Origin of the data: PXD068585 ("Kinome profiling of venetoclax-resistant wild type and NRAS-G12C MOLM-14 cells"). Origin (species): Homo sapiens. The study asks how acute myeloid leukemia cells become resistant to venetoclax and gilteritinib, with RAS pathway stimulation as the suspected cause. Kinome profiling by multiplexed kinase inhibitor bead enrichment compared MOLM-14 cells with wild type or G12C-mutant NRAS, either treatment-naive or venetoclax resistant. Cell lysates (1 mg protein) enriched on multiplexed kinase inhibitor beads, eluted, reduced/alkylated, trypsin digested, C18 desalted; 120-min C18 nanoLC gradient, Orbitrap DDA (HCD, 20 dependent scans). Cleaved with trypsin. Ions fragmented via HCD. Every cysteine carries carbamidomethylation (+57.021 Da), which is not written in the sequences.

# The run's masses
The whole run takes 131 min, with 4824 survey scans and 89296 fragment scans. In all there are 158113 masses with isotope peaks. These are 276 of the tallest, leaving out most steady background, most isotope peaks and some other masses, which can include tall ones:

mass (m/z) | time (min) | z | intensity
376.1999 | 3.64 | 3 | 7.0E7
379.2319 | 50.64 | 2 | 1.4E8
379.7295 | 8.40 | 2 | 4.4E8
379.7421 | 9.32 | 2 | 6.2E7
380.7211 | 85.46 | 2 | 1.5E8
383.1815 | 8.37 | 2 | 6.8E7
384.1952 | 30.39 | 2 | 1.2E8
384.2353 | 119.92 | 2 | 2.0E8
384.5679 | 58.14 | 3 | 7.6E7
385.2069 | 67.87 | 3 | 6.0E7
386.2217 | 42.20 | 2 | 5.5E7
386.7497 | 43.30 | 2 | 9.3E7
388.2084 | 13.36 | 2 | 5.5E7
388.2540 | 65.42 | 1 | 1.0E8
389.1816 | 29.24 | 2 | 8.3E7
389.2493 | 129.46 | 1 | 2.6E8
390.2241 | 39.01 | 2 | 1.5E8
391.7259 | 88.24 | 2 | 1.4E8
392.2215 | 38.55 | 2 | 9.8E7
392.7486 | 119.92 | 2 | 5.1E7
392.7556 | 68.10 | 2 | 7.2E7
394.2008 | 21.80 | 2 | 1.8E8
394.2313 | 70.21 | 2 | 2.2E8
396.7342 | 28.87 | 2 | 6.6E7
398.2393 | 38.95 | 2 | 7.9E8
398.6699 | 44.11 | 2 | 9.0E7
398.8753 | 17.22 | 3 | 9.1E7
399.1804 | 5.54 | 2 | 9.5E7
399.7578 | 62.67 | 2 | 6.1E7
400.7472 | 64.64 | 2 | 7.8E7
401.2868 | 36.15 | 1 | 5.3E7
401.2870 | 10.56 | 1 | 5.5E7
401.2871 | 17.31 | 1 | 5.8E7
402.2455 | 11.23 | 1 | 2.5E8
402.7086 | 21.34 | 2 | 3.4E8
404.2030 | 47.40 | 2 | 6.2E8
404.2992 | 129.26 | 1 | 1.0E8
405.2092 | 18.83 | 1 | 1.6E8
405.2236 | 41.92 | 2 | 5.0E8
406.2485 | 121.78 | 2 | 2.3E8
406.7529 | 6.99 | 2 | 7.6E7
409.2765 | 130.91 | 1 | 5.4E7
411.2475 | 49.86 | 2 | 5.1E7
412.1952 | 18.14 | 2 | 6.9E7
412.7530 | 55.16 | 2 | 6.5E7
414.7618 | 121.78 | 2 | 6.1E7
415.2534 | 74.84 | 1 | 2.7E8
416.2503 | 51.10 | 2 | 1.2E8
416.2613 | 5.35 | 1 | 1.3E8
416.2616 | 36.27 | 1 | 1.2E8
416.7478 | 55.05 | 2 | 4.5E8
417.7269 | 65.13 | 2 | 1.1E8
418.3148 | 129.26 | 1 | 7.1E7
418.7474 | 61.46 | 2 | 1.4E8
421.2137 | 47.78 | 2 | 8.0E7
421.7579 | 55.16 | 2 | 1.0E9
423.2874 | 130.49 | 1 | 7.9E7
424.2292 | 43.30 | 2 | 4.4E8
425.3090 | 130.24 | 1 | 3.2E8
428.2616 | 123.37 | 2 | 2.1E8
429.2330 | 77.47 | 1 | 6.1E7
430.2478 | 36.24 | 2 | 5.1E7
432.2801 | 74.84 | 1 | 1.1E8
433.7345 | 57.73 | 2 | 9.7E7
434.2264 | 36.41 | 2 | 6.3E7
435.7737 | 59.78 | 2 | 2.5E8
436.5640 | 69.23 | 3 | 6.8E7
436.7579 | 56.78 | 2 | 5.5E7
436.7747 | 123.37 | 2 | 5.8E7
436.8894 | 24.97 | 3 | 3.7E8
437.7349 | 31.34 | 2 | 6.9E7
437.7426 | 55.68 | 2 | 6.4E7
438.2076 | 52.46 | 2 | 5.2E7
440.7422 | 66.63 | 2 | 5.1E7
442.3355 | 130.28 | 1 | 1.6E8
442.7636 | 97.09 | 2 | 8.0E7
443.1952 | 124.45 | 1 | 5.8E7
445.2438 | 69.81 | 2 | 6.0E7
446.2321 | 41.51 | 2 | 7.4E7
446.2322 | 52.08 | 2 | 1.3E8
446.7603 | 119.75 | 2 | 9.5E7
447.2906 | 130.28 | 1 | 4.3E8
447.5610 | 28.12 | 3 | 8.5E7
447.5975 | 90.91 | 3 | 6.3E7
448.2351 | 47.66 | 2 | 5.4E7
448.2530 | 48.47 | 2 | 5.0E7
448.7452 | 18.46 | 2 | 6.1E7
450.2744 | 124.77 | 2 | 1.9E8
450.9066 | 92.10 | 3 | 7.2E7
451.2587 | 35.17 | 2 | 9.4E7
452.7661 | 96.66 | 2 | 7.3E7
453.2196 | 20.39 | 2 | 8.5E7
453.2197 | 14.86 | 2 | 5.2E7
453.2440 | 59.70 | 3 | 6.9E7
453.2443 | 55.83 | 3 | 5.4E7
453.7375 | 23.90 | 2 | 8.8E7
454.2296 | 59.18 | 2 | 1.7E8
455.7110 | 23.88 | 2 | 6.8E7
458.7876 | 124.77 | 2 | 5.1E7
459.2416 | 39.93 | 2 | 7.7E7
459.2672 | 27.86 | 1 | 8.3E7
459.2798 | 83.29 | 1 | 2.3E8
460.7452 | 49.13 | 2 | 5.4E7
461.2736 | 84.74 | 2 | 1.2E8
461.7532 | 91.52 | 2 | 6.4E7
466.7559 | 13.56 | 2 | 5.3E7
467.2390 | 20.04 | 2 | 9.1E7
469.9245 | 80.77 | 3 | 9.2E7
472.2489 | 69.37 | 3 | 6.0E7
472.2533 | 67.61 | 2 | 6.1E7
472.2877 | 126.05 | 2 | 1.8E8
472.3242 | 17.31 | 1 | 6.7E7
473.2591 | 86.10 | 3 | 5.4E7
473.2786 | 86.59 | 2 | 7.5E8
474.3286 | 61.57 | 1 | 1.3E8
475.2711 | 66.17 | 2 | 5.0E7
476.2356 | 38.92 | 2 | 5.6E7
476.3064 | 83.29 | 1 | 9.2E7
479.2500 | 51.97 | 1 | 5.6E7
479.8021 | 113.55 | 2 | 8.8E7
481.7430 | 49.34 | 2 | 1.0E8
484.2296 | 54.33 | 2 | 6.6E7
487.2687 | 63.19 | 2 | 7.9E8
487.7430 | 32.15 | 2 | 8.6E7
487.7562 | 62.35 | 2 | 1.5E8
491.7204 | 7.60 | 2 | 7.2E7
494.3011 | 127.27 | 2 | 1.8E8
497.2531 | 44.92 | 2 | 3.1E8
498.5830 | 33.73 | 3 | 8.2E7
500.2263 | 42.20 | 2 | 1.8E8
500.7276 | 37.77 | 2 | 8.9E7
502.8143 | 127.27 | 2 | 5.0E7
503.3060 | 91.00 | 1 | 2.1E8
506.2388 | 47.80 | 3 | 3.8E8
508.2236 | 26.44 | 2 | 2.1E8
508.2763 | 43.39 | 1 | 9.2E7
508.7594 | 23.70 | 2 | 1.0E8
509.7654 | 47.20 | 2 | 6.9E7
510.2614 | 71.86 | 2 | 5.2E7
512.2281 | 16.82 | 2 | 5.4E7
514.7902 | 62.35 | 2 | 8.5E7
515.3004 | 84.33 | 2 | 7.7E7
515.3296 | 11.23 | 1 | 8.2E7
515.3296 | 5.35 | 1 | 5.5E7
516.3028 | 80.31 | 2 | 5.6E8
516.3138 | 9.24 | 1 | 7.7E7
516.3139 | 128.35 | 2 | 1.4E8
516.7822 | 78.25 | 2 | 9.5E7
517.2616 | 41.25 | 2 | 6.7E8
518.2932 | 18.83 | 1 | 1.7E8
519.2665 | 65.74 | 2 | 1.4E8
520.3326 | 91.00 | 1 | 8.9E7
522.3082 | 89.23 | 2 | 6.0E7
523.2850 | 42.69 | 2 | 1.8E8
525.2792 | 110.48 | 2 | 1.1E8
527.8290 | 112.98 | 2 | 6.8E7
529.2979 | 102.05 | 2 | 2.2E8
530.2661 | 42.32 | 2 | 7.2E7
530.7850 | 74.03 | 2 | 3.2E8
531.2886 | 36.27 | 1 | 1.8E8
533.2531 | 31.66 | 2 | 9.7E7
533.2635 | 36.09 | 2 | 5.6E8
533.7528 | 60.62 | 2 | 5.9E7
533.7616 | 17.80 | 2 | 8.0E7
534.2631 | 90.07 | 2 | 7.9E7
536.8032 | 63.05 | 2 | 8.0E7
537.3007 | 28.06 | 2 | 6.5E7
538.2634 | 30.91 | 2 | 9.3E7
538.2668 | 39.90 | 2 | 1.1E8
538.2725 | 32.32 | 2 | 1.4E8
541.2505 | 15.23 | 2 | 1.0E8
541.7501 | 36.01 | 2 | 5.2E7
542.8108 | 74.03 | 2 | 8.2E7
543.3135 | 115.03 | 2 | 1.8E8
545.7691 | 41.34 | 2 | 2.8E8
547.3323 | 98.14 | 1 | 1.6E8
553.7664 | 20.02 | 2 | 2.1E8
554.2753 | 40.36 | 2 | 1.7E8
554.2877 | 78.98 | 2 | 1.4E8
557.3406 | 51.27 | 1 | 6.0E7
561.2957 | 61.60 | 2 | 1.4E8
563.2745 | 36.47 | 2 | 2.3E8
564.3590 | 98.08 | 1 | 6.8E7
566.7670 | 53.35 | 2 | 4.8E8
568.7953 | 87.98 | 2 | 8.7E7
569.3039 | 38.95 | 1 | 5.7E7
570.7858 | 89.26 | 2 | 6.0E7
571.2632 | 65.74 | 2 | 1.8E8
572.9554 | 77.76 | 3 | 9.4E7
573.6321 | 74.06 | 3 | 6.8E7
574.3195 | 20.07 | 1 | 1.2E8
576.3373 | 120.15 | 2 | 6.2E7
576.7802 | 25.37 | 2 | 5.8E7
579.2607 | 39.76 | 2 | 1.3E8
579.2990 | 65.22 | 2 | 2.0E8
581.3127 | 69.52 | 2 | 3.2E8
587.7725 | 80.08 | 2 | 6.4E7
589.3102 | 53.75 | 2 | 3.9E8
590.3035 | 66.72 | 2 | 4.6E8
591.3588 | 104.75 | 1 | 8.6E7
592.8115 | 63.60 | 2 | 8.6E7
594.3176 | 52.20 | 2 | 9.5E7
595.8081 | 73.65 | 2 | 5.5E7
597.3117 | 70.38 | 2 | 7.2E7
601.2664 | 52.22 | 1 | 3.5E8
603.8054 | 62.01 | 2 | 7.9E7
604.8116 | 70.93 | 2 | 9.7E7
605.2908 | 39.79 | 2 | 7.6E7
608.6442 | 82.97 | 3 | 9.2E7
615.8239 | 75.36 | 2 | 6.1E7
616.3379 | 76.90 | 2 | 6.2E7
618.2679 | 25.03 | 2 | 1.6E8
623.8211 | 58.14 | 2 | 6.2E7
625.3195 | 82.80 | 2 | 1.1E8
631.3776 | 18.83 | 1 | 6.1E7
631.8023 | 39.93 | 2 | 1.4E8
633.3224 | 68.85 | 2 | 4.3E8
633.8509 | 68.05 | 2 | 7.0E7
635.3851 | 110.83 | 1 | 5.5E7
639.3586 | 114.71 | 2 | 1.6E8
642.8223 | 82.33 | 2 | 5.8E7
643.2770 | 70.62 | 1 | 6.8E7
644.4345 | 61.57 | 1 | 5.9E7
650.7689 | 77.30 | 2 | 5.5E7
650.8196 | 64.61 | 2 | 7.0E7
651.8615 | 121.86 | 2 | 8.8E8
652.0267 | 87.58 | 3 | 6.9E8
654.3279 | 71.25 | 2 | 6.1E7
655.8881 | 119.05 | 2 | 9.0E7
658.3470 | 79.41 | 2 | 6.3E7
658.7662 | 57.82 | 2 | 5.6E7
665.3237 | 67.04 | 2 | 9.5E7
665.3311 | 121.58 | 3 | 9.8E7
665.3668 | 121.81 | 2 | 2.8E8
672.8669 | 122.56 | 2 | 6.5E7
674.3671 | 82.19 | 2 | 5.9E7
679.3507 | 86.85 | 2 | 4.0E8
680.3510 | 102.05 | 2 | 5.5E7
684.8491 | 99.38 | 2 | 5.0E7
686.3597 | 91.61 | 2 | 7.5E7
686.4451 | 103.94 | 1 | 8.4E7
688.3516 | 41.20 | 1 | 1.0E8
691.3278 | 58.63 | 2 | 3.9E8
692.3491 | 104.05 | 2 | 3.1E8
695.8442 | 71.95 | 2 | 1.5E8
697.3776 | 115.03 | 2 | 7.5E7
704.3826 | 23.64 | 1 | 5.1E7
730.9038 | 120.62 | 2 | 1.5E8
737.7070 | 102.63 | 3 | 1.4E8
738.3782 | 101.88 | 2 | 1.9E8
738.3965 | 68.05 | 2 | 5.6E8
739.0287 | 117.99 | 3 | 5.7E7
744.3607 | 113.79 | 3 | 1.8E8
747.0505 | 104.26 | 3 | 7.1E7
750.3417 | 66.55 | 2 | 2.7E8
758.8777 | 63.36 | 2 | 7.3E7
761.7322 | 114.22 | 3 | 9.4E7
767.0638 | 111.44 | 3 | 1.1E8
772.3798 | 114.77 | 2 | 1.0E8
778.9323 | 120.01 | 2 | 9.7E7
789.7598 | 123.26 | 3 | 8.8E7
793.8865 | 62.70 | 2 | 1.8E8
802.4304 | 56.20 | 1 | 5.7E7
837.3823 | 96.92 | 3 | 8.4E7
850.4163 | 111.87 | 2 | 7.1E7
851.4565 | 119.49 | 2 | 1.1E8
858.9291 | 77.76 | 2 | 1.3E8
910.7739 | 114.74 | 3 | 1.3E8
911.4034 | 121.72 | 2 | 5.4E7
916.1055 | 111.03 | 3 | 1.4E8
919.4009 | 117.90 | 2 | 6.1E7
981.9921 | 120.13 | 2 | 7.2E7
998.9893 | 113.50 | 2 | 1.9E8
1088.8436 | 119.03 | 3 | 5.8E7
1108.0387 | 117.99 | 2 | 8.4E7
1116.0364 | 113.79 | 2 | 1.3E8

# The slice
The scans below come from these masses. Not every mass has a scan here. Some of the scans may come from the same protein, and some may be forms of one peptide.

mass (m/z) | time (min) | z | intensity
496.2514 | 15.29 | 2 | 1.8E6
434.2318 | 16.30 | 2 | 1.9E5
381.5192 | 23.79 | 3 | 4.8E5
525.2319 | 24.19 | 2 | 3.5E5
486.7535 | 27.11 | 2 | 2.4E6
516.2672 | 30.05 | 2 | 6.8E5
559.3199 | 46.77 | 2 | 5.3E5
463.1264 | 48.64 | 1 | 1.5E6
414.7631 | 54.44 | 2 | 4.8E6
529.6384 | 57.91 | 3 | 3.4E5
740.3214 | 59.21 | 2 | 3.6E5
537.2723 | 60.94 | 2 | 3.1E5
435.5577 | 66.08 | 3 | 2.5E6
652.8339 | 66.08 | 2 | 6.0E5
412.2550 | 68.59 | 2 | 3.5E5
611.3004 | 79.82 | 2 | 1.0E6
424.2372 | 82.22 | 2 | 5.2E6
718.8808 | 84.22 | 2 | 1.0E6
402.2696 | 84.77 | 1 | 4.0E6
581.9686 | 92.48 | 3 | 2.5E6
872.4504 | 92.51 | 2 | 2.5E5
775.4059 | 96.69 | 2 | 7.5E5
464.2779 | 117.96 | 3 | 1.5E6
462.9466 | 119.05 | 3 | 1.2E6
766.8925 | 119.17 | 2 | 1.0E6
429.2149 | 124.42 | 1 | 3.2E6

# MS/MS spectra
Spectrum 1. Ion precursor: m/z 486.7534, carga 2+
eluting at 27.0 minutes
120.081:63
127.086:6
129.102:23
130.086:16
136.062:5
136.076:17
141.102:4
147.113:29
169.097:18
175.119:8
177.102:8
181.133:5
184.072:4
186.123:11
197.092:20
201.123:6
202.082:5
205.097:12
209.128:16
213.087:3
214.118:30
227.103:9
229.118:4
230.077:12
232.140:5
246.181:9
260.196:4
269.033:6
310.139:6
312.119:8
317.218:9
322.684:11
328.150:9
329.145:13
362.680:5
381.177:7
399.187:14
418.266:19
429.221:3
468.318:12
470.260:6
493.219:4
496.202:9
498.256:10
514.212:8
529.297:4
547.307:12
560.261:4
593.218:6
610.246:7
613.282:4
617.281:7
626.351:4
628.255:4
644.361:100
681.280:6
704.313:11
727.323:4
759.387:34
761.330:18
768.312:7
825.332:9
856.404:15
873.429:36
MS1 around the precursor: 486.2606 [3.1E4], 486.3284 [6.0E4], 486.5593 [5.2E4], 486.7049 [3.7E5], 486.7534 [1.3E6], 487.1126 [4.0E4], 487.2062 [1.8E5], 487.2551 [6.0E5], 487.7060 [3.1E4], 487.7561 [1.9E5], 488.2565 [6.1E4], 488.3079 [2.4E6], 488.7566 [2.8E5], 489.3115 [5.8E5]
Leading candidate: VNDPETAVK
Match confidence: 0.99
Peak assignments:
147.113 y1+ +K
246.181 y2+ +V
317.218 y3+ +A
418.266 y4+ +T
547.307 y5+ +E
644.361 y6+ +P
322.684 y6++
759.387 y7+ +D
873.429 y8+ +N
214.118 b2+ +VN
329.145 b3+ +D
727.323 b7+
129.102 y1-H2O+
130.086 y1-NH3+
201.123 y4-NH3++
529.297 y5-H2O+
626.351 y6-H2O+
856.404 y8-NH3+
197.092 b2-NH3+
312.119 b3-NH3+
186.123 a2+
202.082 int. ND-CO
213.087 int. DP
227.103 int. PE
230.077 int. ND
310.139 int. PET-H2O
328.150 int. PET
399.187 int. PETA
498.256 int. PETAV
Looks chimeric with: FGSGMNM(+15.99)GR, 2+, precursor 486.71. Ions: y1+ 175.119, b2+ 205.097, y2+ 232.140, y4+ 493.219, y6+ 681.280, y7+ 768.312, y8+ 825.332

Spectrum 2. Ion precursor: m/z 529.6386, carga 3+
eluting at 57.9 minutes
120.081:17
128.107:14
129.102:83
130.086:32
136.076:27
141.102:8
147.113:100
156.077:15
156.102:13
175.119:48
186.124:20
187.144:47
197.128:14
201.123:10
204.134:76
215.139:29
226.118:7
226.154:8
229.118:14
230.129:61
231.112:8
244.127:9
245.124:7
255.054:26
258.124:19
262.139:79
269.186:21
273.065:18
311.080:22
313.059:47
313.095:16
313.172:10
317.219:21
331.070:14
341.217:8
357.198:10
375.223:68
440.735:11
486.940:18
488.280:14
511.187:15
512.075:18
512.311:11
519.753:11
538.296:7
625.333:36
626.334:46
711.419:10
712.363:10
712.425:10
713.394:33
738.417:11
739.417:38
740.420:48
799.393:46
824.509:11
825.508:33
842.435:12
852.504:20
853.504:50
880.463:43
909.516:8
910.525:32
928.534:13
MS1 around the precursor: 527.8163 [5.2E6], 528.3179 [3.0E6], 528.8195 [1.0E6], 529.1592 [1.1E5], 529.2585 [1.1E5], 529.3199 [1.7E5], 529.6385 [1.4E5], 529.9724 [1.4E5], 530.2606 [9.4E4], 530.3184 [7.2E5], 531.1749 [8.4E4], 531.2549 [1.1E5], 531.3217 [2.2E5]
Leading candidate: KPPGTLLPSAHAIER
Match confidence: 0.90
Peak assignments:
175.119 y1+ +R
488.280 y4+ +AIE
625.333 y5+ +H
313.172 y5++
880.463 y8+ +PSA
440.735 y8++
486.940 y14+++
226.154 b2+ +KP

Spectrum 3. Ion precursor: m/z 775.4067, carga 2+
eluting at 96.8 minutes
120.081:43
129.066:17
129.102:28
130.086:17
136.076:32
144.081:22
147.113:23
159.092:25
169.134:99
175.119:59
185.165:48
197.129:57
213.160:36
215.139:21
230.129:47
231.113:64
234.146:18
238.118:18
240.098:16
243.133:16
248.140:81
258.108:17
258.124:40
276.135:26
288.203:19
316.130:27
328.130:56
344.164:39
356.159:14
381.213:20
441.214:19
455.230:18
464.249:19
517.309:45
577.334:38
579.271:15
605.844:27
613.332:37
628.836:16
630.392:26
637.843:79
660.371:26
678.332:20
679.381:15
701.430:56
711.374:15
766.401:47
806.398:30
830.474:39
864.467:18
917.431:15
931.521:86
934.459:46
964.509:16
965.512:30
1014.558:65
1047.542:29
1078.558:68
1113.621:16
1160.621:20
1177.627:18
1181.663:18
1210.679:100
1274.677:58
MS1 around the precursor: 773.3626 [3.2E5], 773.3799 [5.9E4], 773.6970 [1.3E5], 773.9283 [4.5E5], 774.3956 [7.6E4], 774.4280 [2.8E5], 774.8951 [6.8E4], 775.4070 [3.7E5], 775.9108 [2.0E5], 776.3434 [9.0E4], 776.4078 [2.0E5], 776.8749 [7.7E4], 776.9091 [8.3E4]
Leading candidate: QFPVM(+15.99)TEAITQIR
Match confidence: 0.99
Peak assignments:
175.119 y1+ +R
288.203 y2+ +I
517.309 y4+ +TQ
630.392 y5+ +I
701.430 y6+ +A
830.474 y7+ +E
931.521 y8+ +T
1078.558 y9+ +M(+15.99)
1177.627 y10+ +V
1274.677 y11+ +P
637.843 y11++
711.374 y12++ +F
276.135 b2+ +QF
1014.558 y9-CH4SO+
1113.621 y10-CH4SO+
1210.679 y11-CH4SO+
605.844 y11-CH4SO++
628.836 y11-H2O++
679.381 y12-CH4SO++
258.124 b2-H2O+
356.159 b3-NH3+
455.230 b4-NH3+
248.140 a2+
766.401 precursor-H2O++
344.164 int. PVM(+15.99)
120.081 imm. F

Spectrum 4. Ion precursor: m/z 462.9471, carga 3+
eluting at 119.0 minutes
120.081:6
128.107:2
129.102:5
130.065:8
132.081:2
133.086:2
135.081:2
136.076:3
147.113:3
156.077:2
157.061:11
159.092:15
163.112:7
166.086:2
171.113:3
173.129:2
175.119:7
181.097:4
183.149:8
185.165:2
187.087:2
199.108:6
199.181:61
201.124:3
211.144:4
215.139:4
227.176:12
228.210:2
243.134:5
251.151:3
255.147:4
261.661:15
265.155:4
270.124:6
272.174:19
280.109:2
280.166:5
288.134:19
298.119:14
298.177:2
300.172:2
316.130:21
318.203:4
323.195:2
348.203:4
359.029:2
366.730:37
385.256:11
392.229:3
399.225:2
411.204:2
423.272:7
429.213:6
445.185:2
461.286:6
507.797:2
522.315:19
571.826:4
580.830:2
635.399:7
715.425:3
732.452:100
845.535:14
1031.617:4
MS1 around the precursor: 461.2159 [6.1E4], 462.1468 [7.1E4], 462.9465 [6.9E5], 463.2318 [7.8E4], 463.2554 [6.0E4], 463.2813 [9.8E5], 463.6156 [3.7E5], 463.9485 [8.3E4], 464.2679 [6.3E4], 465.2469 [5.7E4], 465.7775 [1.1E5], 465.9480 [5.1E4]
Leading candidate: LIEWLPLHLPR
Match confidence: 0.99
Peak assignments:
175.119 y1+ +R
272.174 y2+ +P
385.256 y3+ +L
522.315 y4+ +H
261.661 y4++
635.399 y5+ +L
318.203 y5++
732.452 y6+ +P
366.730 y6++
845.535 y7+ +L
423.272 y7++
1031.617 y8+ +W
580.830 y9++ +E
227.176 b2+ +LI
255.147 y2-NH3+
715.425 y6-NH3+
507.797 y8-NH3++
571.826 y9-H2O++
199.181 a2+
183.149 int. LP-CO
211.144 int. LP
215.139 int. IE-CO
243.134 int. IE
251.151 int. LH
288.134 int. EW-CO
298.119 int. EW-H2O
300.172 int. WL
316.130 int. EW
348.203 int. PLH
411.204 int. IEW-H2O
429.213 int. IEW
461.286 int. LPLH
159.092 imm. W

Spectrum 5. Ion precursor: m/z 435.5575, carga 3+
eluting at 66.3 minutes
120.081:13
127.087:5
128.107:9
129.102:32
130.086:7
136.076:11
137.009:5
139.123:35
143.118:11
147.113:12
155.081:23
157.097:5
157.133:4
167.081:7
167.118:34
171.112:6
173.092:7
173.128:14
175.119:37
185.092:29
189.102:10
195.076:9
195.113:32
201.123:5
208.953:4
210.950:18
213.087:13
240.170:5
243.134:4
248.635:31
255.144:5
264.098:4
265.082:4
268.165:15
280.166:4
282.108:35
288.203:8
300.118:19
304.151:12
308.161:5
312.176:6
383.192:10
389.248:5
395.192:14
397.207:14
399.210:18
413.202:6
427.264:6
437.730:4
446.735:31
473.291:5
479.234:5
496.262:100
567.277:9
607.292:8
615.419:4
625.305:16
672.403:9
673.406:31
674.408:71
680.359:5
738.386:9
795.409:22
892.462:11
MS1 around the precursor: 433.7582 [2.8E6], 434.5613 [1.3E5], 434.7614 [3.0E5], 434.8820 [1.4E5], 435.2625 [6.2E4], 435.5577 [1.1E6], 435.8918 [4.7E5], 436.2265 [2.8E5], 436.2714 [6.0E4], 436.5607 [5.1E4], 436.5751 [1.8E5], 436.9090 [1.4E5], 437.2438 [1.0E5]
Leading candidate: DPSLPGLEPSHR
Match confidence: 0.99
Peak assignments:
175.119 y1+ +R
312.176 y2+ +H
399.210 y3+ +S
496.262 y4+ +P
248.635 y4++
625.305 y5+ +E
738.386 y6+ +L
795.409 y7+ +G
892.462 y8+ +P
446.735 y8++
213.087 b2+ +DP
300.118 b3+ +S
413.202 b4+ +L
567.277 b6+ +PG
680.359 b7+ +L
479.234 y4-NH3+
607.292 y5-H2O+
304.151 y5-H2O++
437.730 y8-H2O++
195.076 b2-H2O+
282.108 b3-H2O+
395.192 b4-H2O+
185.092 a2+
127.087 int. PG-CO
143.118 int. GL-CO
155.081 int. PG
171.112 int. GL
173.128 int. SL-CO
201.123 int. SL
243.134 int. LE
268.165 int. LPG
397.207 int. PGLE

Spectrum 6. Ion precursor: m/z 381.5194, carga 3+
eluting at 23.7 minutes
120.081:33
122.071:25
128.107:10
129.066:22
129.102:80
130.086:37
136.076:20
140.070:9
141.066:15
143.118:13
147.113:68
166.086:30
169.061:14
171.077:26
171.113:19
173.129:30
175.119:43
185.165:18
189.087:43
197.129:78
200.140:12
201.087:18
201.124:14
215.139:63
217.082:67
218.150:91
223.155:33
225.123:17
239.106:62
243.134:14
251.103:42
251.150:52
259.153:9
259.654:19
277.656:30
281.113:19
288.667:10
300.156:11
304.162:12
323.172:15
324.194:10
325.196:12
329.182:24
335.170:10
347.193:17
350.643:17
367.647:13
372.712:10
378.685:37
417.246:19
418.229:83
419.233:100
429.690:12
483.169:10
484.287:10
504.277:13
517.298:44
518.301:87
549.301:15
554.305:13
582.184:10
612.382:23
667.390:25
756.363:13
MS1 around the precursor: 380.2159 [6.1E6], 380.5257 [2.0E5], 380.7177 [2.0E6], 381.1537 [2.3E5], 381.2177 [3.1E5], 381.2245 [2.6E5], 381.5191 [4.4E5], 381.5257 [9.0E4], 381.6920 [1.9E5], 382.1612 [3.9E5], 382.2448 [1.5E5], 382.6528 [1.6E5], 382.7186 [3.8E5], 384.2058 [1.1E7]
Leading candidate: EGTVSDHIER
Match confidence: 0.90
Peak assignments:
175.119 y1+ +R
304.162 y2+ +E
417.246 y3+ +I
554.305 y4+ +H
277.656 y4++
335.170 y5++ +D
756.363 y6+ +S
378.685 y6++
169.061 b2-H2O+

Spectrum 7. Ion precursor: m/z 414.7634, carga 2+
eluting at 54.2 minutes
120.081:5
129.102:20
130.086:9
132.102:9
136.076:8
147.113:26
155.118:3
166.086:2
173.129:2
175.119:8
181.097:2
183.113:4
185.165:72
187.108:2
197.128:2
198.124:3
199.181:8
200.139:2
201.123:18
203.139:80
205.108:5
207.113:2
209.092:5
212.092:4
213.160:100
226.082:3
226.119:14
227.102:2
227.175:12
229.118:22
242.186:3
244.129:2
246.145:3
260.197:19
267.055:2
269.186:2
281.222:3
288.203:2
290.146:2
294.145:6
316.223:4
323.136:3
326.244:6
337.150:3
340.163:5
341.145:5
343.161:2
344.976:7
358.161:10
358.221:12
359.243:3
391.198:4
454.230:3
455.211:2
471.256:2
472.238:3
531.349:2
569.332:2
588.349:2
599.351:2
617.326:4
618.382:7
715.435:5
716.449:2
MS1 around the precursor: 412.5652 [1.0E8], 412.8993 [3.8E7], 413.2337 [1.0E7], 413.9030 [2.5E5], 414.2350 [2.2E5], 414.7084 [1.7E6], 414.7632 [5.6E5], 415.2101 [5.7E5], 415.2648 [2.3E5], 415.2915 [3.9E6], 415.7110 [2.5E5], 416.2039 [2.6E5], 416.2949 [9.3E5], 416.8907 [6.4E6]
Leading candidate: IPSGTILK
Match confidence: 0.85
Also possible: other 0.15
Peak assignments:
147.113 y1+ +K
260.197 y2+ +L
531.349 y5+ +GTI
618.382 y6+ +S
715.435 y7+ +P
358.221 y7++
569.332 b6+
129.102 y1-H2O+
130.086 y1-NH3+
242.186 y2-H2O+

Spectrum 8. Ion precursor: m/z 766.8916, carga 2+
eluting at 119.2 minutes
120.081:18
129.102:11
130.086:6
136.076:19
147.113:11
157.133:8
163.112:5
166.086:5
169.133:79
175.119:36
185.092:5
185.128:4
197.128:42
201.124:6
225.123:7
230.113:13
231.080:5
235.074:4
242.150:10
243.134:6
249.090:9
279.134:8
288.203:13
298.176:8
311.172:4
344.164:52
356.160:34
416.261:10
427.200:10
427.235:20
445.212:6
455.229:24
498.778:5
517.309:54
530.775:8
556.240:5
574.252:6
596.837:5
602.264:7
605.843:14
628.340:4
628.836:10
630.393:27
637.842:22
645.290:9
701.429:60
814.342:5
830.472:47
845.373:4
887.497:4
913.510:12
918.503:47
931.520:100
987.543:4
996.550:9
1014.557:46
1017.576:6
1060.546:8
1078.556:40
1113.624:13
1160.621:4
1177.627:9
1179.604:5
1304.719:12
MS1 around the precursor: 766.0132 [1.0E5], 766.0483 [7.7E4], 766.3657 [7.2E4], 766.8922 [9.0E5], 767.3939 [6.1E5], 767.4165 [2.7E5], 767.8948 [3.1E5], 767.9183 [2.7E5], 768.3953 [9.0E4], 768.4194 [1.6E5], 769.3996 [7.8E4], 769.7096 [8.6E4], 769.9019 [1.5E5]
Against scan 3, this peptide measures about 17.03 Da lighter. The peaks in common include scan 3's y4+, y5+, y6+, y7+, y8+, y9+, y10+ and y11++.
Leading candidate: (-17.03)-QFPVM(+15.99)TEAITQIR
Match confidence: 0.99
Peak assignments:
175.119 y1+ +R
288.203 y2+ +I
416.261 y3+ +Q
517.309 y4+ +T
630.393 y5+ +I
701.429 y6+ +A
830.472 y7+ +E
931.520 y8+ +T
1078.556 y9+ +M(+15.99)
1177.627 y10+ +V
637.842 y11++ +P
356.160 b3+ +(-17.03)-QFP
455.229 b4+ +V
602.264 b5+ +M(+15.99)
913.510 y8-H2O+
1014.557 y9-CH4SO+
1060.546 y9-H2O+
530.775 y9-H2O++
1113.624 y10-CH4SO+
605.843 y11-CH4SO++
628.836 y11-H2O++
814.342 b7-H2O+
427.235 a4+
157.133 int. AI-CO
169.133 int. PV-CO
185.128 int. AI
197.128 int. PV
230.113 int. TQ
231.080 int. M(+15.99)T-H2O
242.150 int. QI
249.090 int. M(+15.99)T
344.164 int. PVM(+15.99)
445.212 int. PVM(+15.99)T
574.252 int. PVM(+15.99)TE
645.290 int. PVM(+15.99)TEA
120.081 imm. F

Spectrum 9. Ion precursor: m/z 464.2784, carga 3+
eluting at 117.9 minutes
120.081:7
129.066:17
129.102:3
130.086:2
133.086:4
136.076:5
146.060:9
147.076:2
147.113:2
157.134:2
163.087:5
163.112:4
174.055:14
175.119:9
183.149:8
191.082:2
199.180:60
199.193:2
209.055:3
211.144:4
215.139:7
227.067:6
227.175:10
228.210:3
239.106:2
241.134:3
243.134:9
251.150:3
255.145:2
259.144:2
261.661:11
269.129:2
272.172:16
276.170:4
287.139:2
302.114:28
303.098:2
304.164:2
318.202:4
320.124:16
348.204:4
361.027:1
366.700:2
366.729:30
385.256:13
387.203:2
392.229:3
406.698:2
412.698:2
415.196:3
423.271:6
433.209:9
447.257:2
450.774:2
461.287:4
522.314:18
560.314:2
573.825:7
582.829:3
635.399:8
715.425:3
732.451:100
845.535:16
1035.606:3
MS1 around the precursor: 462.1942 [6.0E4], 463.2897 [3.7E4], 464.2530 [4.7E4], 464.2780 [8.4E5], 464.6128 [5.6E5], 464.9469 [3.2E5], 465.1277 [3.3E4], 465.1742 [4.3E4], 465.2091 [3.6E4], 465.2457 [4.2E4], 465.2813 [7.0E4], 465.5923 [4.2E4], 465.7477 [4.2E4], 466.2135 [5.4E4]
Relative to scan 4, the neutral mass is about 3.99 Da heavier. Recurring here: that scan's y4+, y4++, y5+, y5++, y6+, y6++, y7+ and y7++. Moved by the same mass, divided by the ion's charge: scan 4's y8+ to 1035.606, y9++ to 582.829.
Leading candidate: LIEW(+3.99)LPLHLPR
Match confidence: 0.90
Peak assignments:
175.119 y1+ +R
272.172 y2+ +P
385.256 y3+ +L
522.314 y4+ +H
261.661 y4++
635.399 y5+ +L
318.202 y5++
732.451 y6+ +P
366.729 y6++
845.535 y7+ +L
423.271 y7++
1035.606 y8+ +W(+3.99)
582.829 y9++ +E
227.175 b2+ +LI
255.145 y2-NH3+
715.425 y6-NH3+
573.825 y9-H2O++
199.180 a2+
183.149 int. LP-CO
211.144 int. LP
215.139 int. IE-CO
243.134 int. IE
251.150 int. LH
276.170 int. W(+3.99)L-CO
302.114 int. EW(+3.99)-H2O
304.164 int. W(+3.99)L
320.124 int. EW(+3.99)
348.204 int. PLH
415.196 int. IEW(+3.99)-H2O
433.209 int. IEW(+3.99)
461.287 int. LPLH

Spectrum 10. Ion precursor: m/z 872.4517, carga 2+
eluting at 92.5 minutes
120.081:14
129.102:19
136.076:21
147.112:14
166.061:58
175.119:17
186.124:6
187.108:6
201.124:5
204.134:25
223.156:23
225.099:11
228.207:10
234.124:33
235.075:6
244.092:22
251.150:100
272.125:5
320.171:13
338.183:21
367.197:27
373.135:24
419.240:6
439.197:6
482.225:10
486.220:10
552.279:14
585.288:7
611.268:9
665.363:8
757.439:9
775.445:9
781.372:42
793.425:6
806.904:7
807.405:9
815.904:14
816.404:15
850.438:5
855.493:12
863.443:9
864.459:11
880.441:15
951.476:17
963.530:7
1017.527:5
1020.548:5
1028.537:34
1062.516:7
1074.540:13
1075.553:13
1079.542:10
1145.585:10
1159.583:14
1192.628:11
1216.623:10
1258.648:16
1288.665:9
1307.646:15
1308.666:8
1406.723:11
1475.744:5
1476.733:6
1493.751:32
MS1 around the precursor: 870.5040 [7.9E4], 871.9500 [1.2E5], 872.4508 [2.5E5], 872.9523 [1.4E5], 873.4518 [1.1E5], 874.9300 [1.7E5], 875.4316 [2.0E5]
Leading candidate: IHSVDLQAVGLEDYGK
Match confidence: 0.99
Peak assignments:
147.112 y1+ +K
204.134 y2+ +G
367.197 y3+ +Y
482.225 y4+ +D
611.268 y5+ +E
781.372 y7+ +GL
880.441 y8+ +V
951.476 y9+ +A
1079.542 y10+ +Q
1192.628 y11+ +L
1307.646 y12+ +D
1406.723 y13+ +V
1493.751 y14+ +S
815.904 y15++ +H
251.150 b2+ +IH
338.183 b3+ +S
552.279 b5+ +VD
665.363 b6+ +L
793.425 b7+ +Q
864.459 b8+ +A
963.530 b9+ +V
1020.548 b10+ +G
129.102 y1-H2O+
186.124 y2-H2O+
187.108 y2-NH3+
1062.516 y10-NH3+
1475.744 y14-H2O+
1476.733 y14-NH3+
806.904 y15-H2O++
320.171 b3-H2O+
419.240 b4-H2O+
223.156 a2+
863.443 precursor-H2O++
225.099 int. HS
439.197 int. HSVD
136.076 imm. Y
807.405 y15-H2O++ 13C
816.404 y15++ 13C

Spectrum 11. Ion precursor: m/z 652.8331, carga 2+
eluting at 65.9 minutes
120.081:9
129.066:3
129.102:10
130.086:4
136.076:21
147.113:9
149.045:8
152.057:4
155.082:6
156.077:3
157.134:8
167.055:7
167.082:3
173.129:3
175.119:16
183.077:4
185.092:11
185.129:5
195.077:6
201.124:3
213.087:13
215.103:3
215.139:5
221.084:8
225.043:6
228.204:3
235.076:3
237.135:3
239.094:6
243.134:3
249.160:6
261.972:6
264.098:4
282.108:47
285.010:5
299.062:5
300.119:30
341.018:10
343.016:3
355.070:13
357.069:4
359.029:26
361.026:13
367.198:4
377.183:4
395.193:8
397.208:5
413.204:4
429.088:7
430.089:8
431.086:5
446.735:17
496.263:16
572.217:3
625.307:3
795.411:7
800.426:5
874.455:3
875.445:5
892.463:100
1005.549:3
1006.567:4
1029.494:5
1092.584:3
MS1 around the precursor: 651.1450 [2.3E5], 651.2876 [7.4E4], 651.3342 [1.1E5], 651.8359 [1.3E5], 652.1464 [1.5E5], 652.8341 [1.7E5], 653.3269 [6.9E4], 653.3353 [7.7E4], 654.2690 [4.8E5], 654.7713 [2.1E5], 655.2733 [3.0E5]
The same neutral mass as scan 5, in a different charge state and at about the same time. Shared peaks include that scan's b3+, b4+, y1+, y4+, y5+, y7+, y8+ and y8++.
Leading candidate: DPSLPGLEPSHR
Match confidence: 0.99
Peak assignments:
175.119 y1+ +R
496.263 y4+ +PSH
625.307 y5+ +E
795.411 y7+ +GL
892.463 y8+ +P
446.735 y8++
1005.549 y9+ +L
1092.584 y10+ +S
213.087 b2+ +DP
300.119 b3+ +S
413.204 b4+ +L
874.455 y8-H2O+
875.445 y8-NH3+
195.077 b2-H2O+
282.108 b3-H2O+
395.193 b4-H2O+
185.092 a2+
155.082 int. PG
173.129 int. SL-CO
201.124 int. SL
215.139 int. LE-CO
243.134 int. LE
397.208 int. PGLE

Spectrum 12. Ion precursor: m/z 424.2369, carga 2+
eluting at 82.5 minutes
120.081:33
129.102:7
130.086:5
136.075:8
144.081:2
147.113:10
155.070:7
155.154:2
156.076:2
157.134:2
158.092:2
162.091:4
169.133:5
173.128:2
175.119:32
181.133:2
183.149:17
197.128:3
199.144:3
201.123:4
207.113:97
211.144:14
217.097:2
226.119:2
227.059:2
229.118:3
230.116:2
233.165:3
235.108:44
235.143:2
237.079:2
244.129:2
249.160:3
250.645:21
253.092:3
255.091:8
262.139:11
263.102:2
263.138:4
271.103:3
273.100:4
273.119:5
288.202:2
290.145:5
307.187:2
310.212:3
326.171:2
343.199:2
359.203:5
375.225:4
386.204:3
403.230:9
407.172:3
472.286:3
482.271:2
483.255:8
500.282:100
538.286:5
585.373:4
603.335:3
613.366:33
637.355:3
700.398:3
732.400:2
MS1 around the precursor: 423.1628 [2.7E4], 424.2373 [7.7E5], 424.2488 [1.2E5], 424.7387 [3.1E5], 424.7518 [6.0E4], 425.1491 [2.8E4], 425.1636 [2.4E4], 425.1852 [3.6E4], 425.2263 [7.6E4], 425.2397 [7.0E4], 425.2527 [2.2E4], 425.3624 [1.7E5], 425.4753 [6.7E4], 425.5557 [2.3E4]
Leading candidate: SFLPLDR
Match confidence: 0.99
Peak assignments:
175.119 y1+ +R
290.145 y2+ +D
403.230 y3+ +L
500.282 y4+ +P
250.645 y4++
613.366 y5+ +L
307.187 y5++
235.108 b2+ +SF
158.092 y1-NH3+
273.119 y2-NH3+
386.204 y3-NH3+
482.271 y4-H2O+
483.255 y4-NH3+
217.097 b2-H2O+
207.113 a2+
183.149 int. LP-CO
201.123 int. LD-CO
211.144 int. LP
229.118 int. LD
326.171 int. PLD
120.081 imm. F

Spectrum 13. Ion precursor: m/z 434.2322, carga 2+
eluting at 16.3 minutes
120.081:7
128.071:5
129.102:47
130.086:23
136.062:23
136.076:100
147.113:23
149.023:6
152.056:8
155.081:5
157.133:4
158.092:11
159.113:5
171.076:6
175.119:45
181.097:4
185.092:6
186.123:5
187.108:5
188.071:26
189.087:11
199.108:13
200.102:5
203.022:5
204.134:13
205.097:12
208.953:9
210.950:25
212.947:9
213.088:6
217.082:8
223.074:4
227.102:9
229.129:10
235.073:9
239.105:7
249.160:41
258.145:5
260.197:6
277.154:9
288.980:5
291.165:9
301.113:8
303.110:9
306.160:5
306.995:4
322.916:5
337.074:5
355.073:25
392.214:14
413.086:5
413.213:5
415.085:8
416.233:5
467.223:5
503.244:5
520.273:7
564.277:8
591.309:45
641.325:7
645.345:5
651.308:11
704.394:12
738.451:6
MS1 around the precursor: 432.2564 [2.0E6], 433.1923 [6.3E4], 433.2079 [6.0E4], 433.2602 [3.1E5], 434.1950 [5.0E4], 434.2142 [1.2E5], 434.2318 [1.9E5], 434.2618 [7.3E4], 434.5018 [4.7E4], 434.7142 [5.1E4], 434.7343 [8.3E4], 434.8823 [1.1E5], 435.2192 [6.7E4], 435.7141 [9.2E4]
Leading candidate: YLAQTSGK
Match confidence: 0.99
Peak assignments:
147.113 y1+ +K
204.134 y2+ +G
291.165 y3+ +S
392.214 y4+ +T
520.273 y5+ +Q
591.309 y6+ +A
704.394 y7+ +L
277.154 b2+ +YL
129.102 y1-H2O+
130.086 y1-NH3+
186.123 y2-H2O+
187.108 y2-NH3+
503.244 y5-NH3+
249.160 a2+
136.076 imm. Y

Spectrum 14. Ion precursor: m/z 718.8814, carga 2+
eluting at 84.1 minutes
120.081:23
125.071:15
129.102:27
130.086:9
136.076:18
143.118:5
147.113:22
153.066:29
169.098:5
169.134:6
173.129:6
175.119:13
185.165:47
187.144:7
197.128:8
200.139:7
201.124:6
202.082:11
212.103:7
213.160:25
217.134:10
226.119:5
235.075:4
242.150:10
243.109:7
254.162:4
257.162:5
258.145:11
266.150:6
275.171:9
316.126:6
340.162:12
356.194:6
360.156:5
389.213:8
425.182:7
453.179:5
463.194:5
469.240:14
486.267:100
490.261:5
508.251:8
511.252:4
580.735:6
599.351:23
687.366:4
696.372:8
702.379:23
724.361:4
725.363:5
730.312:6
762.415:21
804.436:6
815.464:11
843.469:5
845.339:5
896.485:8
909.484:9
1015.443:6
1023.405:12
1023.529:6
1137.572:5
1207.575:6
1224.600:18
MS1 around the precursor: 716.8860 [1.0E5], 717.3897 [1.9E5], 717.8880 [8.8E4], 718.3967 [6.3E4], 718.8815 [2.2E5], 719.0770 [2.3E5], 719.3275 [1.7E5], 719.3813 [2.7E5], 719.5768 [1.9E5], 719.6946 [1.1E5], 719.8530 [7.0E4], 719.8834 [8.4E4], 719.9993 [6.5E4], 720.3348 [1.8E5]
Leading candidate: VLSNNFYLPNQK
Match confidence: 0.99
Peak assignments:
147.113 y1+ +K
275.171 y2+ +Q
389.213 y3+ +N
486.267 y4+ +P
599.351 y5+ +L
762.415 y6+ +Y
909.484 y7+ +F
1023.529 y8+ +N
1137.572 y9+ +N
1224.600 y10+ +S
213.160 b2+ +VL
129.102 y1-H2O+
130.086 y1-NH3+
257.162 y2-H2O+
258.145 y2-NH3+
469.240 y4-NH3+
1207.575 y10-NH3+
511.252 b5-NH3+
185.165 a2+
173.129 int. LS-CO
201.124 int. LS
202.082 int. SN
212.103 int. PN
243.109 int. NQ
316.126 int. SNN
340.162 int. PNQ
425.182 int. NFY
463.194 int. SNNF
120.081 imm. F
136.076 imm. Y

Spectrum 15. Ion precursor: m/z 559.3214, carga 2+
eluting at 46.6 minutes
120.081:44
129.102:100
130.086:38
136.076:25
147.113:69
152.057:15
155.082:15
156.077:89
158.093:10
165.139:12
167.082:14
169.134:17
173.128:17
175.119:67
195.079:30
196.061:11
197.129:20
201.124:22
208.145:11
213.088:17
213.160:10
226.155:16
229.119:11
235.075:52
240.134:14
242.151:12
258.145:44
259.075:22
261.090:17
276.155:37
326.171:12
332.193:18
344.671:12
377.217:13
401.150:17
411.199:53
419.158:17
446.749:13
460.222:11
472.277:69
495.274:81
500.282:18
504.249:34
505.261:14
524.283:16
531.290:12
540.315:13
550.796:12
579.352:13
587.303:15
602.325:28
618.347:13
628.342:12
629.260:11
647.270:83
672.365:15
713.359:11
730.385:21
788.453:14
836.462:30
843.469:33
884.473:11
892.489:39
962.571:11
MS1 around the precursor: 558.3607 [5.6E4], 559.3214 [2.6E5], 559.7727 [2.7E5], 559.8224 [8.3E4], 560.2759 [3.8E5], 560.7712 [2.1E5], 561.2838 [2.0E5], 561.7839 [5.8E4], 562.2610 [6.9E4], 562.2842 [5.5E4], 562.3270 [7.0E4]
Leading candidate: KPPGTLLPSAH
Match confidence: 0.99
Peak assignments:
156.077 y1+ +H
411.199 y4+ +PSA
524.283 y5+ +L
892.489 y9+
446.749 y9++
495.274 y10++ +P
226.155 b2+ +KP
962.571 b10+
208.145 b2-H2O+

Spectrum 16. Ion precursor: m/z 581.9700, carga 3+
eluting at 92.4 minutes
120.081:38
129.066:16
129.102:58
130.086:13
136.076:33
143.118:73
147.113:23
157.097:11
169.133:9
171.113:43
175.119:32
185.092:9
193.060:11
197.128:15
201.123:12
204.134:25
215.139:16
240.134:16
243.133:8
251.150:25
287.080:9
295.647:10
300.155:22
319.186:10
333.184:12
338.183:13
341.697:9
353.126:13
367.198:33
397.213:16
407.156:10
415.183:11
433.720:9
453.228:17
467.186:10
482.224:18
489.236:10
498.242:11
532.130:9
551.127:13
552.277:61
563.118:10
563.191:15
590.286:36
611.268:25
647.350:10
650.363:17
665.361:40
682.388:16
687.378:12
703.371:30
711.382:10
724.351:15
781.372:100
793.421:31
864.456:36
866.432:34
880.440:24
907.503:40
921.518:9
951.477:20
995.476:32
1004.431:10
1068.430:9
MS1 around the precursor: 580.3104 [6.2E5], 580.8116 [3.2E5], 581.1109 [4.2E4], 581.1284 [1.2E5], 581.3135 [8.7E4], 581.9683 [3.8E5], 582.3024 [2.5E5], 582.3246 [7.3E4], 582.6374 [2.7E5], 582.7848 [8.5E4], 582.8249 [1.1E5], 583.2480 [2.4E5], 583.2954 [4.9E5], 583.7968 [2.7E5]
Same neutral mass as scan 10, at another charge and at about the same time. Recurring here: scan 10's y1+, y2+, y3+, y4+, y5+, y7+, y8+ and y9+.
Leading candidate: IHSVDLQAVGLEDYGK
Match confidence: 0.99
Peak assignments:
147.113 y1+ +K
204.134 y2+ +G
367.198 y3+ +Y
482.224 y4+ +D
611.268 y5+ +E
724.351 y6+ +L
781.372 y7+ +G
880.440 y8+ +V
951.477 y9+ +A
251.150 b2+ +IH
338.183 b3+ +S
552.277 b5+ +VD
665.361 b6+ +L
333.184 b6++
793.421 b7+ +Q
397.213 b7++
864.456 b8+ +A
129.102 y1-H2O+
130.086 y1-NH3+
647.350 b6-H2O+
143.118 int. AV-CO
157.097 int. VG
171.113 int. AV
215.139 int. LE-CO
243.133 int. LE
300.155 int. GLE
415.183 int. GLED
136.076 imm. Y

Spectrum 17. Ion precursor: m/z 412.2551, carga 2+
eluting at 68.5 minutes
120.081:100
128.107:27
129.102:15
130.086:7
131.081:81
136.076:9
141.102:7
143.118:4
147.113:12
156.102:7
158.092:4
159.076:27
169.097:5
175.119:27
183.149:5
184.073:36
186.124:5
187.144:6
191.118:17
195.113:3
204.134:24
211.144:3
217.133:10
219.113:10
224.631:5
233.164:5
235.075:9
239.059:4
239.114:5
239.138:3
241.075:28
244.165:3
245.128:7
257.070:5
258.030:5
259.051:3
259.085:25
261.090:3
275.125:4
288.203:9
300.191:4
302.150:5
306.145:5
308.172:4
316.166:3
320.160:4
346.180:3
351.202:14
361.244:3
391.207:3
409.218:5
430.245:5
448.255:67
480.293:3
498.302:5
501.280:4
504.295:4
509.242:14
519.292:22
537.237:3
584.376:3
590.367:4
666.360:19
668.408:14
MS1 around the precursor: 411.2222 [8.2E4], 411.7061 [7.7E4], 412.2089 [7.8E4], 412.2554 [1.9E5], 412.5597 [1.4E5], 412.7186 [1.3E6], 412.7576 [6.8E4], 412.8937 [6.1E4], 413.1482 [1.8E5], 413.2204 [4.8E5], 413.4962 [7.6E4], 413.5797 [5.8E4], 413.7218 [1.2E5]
Leading candidate: (+42.01)-LGIHTIK
Match confidence: 0.35
Also possible: other 0.65
Peak assignments:
147.113 y1+ +K
361.244 y3+ +TI
498.302 y4+ +H
668.408 y6+ +GI
156.102 b1+ +(+42.01)-L
129.102 y1-H2O+
130.086 y1-NH3+
480.293 y4-H2O+
195.113 b2-H2O+
128.107 a1+

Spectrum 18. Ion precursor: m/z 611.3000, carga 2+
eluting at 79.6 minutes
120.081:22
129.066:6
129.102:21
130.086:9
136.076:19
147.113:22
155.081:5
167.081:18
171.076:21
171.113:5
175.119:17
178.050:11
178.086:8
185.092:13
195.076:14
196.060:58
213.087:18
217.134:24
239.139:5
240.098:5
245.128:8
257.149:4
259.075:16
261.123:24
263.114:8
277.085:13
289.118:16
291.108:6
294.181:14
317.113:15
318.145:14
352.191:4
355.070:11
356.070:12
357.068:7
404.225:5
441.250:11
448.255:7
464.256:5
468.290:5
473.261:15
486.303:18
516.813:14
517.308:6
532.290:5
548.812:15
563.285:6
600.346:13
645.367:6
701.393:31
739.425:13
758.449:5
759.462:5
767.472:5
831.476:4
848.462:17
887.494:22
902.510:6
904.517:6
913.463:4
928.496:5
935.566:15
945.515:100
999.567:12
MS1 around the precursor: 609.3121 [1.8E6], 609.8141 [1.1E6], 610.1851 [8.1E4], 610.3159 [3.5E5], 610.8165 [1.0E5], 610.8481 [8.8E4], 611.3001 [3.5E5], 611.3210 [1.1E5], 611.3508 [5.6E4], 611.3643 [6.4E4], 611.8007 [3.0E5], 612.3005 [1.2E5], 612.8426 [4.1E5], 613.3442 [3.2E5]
Leading candidate: EM(+15.99)PFTNPLTR
Match confidence: 0.99
Peak assignments:
175.119 y1+ +R
486.303 y4+ +PLT
600.346 y5+ +N
701.393 y6+ +T
848.462 y7+ +F
945.515 y8+ +P
473.261 y8++
277.085 b2+ +EM(+15.99)
468.290 y4-H2O+
928.496 y8-NH3+
464.256 y8-H2O++
213.087 b2-CH4SO+
259.075 b2-H2O+
120.081 imm. F

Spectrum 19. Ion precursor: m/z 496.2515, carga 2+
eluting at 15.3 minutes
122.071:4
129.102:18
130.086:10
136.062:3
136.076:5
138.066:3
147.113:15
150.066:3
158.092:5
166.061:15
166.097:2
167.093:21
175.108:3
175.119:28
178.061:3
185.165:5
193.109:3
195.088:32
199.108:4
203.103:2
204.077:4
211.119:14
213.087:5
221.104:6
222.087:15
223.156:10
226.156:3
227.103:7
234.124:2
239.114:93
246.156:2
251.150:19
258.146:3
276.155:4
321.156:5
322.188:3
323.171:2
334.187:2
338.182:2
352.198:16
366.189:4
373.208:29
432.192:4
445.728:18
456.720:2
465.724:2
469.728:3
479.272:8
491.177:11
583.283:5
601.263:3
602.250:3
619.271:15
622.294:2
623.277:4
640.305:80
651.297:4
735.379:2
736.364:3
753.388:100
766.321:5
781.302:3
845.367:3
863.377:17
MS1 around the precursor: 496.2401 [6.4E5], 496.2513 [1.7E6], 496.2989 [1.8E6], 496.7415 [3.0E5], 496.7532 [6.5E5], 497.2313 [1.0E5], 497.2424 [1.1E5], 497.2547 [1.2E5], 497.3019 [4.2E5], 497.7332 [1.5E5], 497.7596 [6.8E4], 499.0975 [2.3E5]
Leading candidate: THLGGSTYR
Match confidence: 0.99
Peak assignments:
175.119 y1+ +R
338.182 y2+ +Y
583.283 y5+ +GST
640.305 y6+ +G
753.388 y7+ +L
445.728 y8++ +H
239.114 b2+ +TH
352.198 b3+ +L
158.092 y1-NH3+
321.156 y2-NH3+
622.294 y6-H2O+
623.277 y6-NH3+
735.379 y7-H2O+
736.364 y7-NH3+
221.104 b2-H2O+
334.187 b3-H2O+
211.119 a2+
223.156 int. HL-CO
251.150 int. HL
136.076 imm. Y

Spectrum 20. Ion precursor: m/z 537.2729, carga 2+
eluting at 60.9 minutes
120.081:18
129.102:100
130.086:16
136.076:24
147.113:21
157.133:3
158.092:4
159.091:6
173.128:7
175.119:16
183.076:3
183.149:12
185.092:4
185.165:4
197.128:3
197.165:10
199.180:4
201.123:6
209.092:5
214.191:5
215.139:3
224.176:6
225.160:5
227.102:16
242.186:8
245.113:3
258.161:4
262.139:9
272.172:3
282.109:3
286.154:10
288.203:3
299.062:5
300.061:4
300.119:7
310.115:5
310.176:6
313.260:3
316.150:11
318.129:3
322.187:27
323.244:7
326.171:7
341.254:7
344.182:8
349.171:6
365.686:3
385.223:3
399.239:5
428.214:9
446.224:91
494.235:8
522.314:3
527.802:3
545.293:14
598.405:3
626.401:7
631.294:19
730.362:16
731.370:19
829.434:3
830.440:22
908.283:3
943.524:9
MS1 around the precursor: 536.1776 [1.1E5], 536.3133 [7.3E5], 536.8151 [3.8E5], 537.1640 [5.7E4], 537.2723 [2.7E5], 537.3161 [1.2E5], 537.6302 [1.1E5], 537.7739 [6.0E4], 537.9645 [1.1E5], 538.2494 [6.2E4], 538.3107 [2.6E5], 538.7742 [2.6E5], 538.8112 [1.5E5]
Leading candidate: (+42.01)-TTVVHGDFR
Match confidence: 0.85
Also possible: other 0.15
Peak assignments:
175.119 y1+ +R
322.187 y2+ +F
494.235 y4+ +GD
631.294 y5+ +H
316.150 y5++
730.362 y6+ +V
365.686 y6++
829.434 y7+ +V
245.113 b2+ +(+42.01)-TT
344.182 b3+ +V
158.092 y1-NH3+
227.102 b2-H2O+
326.171 b3-H2O+
310.115 int. HGD
120.081 imm. F

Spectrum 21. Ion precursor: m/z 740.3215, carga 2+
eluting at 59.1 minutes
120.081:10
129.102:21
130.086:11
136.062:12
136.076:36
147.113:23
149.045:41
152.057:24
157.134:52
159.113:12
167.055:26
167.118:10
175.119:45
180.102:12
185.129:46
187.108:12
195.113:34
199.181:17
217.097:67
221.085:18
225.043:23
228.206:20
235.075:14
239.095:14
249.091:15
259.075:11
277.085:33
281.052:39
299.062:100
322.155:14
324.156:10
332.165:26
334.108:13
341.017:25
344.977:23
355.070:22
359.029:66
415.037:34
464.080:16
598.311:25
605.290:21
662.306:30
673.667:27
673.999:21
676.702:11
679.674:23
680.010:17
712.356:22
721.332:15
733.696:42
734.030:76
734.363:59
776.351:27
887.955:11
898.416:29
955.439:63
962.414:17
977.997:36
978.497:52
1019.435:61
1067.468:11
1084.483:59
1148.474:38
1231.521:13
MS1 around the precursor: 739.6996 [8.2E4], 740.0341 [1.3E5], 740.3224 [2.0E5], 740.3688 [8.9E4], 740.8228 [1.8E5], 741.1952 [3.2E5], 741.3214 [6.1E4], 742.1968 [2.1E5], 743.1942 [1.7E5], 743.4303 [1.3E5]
Leading candidate: ALM(+15.99)EGGENGPWM(+15.99)R
Match confidence: 0.99
Peak assignments:
175.119 y1+ +R
322.155 y2+ +M(+15.99)
605.290 y4+ +PW
662.306 y5+ +G
776.351 y6+ +N
962.414 y8+ +GE
1019.435 y9+ +G
1148.474 y10+ +E
185.129 b2+ +AL
332.165 b3+ +M(+15.99)
598.311 y5-CH4SO+
712.356 y6-CH4SO+
898.416 y8-CH4SO+
955.439 y9-CH4SO+
1084.483 y10-CH4SO+
1231.521 y11-CH4SO+
167.118 b2-H2O+
157.134 a2+
334.108 int. M(+15.99)EG

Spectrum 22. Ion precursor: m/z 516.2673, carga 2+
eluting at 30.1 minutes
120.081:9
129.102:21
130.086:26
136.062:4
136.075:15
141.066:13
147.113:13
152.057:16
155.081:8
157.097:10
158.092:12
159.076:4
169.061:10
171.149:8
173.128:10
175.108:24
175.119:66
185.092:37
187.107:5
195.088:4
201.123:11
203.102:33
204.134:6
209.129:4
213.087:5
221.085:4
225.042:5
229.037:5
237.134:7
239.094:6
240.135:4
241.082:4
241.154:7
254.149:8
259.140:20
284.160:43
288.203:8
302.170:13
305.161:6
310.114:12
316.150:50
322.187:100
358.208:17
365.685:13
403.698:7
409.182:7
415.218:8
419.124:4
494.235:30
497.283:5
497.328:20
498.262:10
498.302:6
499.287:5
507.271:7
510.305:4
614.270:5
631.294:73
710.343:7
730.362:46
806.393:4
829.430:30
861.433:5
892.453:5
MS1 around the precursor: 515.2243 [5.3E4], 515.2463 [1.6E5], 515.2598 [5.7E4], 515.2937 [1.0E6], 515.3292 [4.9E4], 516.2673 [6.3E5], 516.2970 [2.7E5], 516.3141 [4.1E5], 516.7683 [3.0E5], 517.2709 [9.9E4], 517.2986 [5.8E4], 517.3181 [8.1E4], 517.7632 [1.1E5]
Relative to scan 20, the neutral mass is about 42.01 Da lighter. The peaks in common include scan 20's y1+, y2+, y4+, y5+, y5++, y6+, y6++ and y7+. Moved by the same mass: that scan's b2+ to 203.102, b3+ to 302.170.
Leading candidate: TTVVHGDFR
Match confidence: 0.99
Peak assignments:
175.119 y1+ +R
322.187 y2+ +F
494.235 y4+ +GD
631.294 y5+ +H
316.150 y5++
730.362 y6+ +V
365.685 y6++
829.430 y7+ +V
415.218 y7++
203.102 b2+ +TT
302.170 b3+ +V
710.343 b7+
158.092 y1-NH3+
305.161 y2-NH3+
614.270 y5-NH3+
185.092 b2-H2O+
284.160 b3-H2O+
175.108 a2+
173.128 int. TV-CO
195.088 int. HG
201.123 int. TV
237.134 int. VH
310.114 int. HGD
409.182 int. VHGD
120.081 imm. F

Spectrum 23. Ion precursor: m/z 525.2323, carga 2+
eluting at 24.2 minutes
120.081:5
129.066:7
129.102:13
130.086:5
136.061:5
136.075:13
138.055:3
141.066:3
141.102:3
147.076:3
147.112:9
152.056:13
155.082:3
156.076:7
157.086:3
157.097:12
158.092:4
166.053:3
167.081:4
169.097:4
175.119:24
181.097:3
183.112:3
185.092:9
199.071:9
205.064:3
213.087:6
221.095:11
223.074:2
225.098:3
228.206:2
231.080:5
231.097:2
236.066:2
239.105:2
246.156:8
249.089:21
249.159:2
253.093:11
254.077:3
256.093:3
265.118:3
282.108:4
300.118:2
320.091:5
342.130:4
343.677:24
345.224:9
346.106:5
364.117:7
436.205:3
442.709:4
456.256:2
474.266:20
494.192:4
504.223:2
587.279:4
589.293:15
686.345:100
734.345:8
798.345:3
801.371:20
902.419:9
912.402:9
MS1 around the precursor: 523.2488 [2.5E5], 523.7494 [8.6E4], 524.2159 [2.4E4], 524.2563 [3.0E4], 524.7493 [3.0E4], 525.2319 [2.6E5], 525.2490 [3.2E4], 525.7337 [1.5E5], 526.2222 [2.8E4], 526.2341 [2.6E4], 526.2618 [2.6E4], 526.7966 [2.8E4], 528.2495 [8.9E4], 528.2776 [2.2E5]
Leading candidate: M(+15.99)TDPDEVAR
Match confidence: 0.99
Peak assignments:
175.119 y1+ +R
246.156 y2+ +A
345.224 y3+ +V
474.266 y4+ +E
589.293 y5+ +D
686.345 y6+ +P
343.677 y6++
801.371 y7+ +D
902.419 y8+ +T
249.089 b2+ +M(+15.99)T
364.117 b3+ +D
158.092 y1-NH3+
456.256 y4-H2O+
442.709 y8-H2O++
185.092 b2-CH4SO+
231.080 b2-H2O+
300.118 b3-CH4SO+
346.106 b3-H2O+
221.095 a2+
213.087 int. DP
342.130 int. PDE

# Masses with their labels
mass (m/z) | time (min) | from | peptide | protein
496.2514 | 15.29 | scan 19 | THLGGSTYR | ACAD10
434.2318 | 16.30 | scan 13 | YLAQTSGK | GPX7
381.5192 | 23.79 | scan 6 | EGTVSDHIER | PHKB
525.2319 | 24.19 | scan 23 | M(+15.99)TDPDEVAR | FLI1 (or a close relative)
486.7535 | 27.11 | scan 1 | VNDPETAVK | ACAD10
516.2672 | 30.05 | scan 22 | TTVVHGDFR | ACAD10
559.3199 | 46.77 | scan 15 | KPPGTLLPSAH | ACAD10
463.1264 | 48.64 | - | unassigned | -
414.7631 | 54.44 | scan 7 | IPSGTILK | ACAD10
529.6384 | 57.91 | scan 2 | KPPGTLLPSAHAIER | ACAD10
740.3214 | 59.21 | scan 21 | ALM(+15.99)EGGENGPWM(+15.99)R | ACAD10
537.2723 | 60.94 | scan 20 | (+42.01)-TTVVHGDFR | ACAD10
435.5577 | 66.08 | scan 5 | DPSLPGLEPSHR | ACAD10
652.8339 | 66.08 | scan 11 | DPSLPGLEPSHR | ACAD10
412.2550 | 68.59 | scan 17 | (+42.01)-LGIHTIK (only a guess) | ACAD10, if the peptide is right
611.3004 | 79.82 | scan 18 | EM(+15.99)PFTNPLTR | ACAD10
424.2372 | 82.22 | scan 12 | SFLPLDR | ACAD10
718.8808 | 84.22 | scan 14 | VLSNNFYLPNQK | ACAD10
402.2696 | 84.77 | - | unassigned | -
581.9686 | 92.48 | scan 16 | IHSVDLQAVGLEDYGK | ACAD10
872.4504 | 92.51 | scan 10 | IHSVDLQAVGLEDYGK | ACAD10
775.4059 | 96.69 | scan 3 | QFPVM(+15.99)TEAITQIR | ACAD10
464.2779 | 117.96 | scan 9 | LIEW(+3.99)LPLHLPR | ACAD10
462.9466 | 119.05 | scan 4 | LIEWLPLHLPR | ACAD10
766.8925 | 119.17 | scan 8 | (-17.03)-QFPVM(+15.99)TEAITQIR | ACAD10
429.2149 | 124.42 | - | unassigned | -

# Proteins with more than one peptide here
- Scans 1, 2, 3, 4, 5, 7, 8, 9, 10, 11, 12, 14, 15, 16, 18, 19, 20, 21 and 22: 14 peptides of Acyl-CoA dehydrogenase family member 10 (ACAD10, Q6JQN1). These scans cover residues 35-43, 70-90, 134-146, 154-172, 231-239, 314-328, 373-384, 398-413, 443-453, 457-465 and 607-616 of its 1059 residues. Scan 17 may belong here too.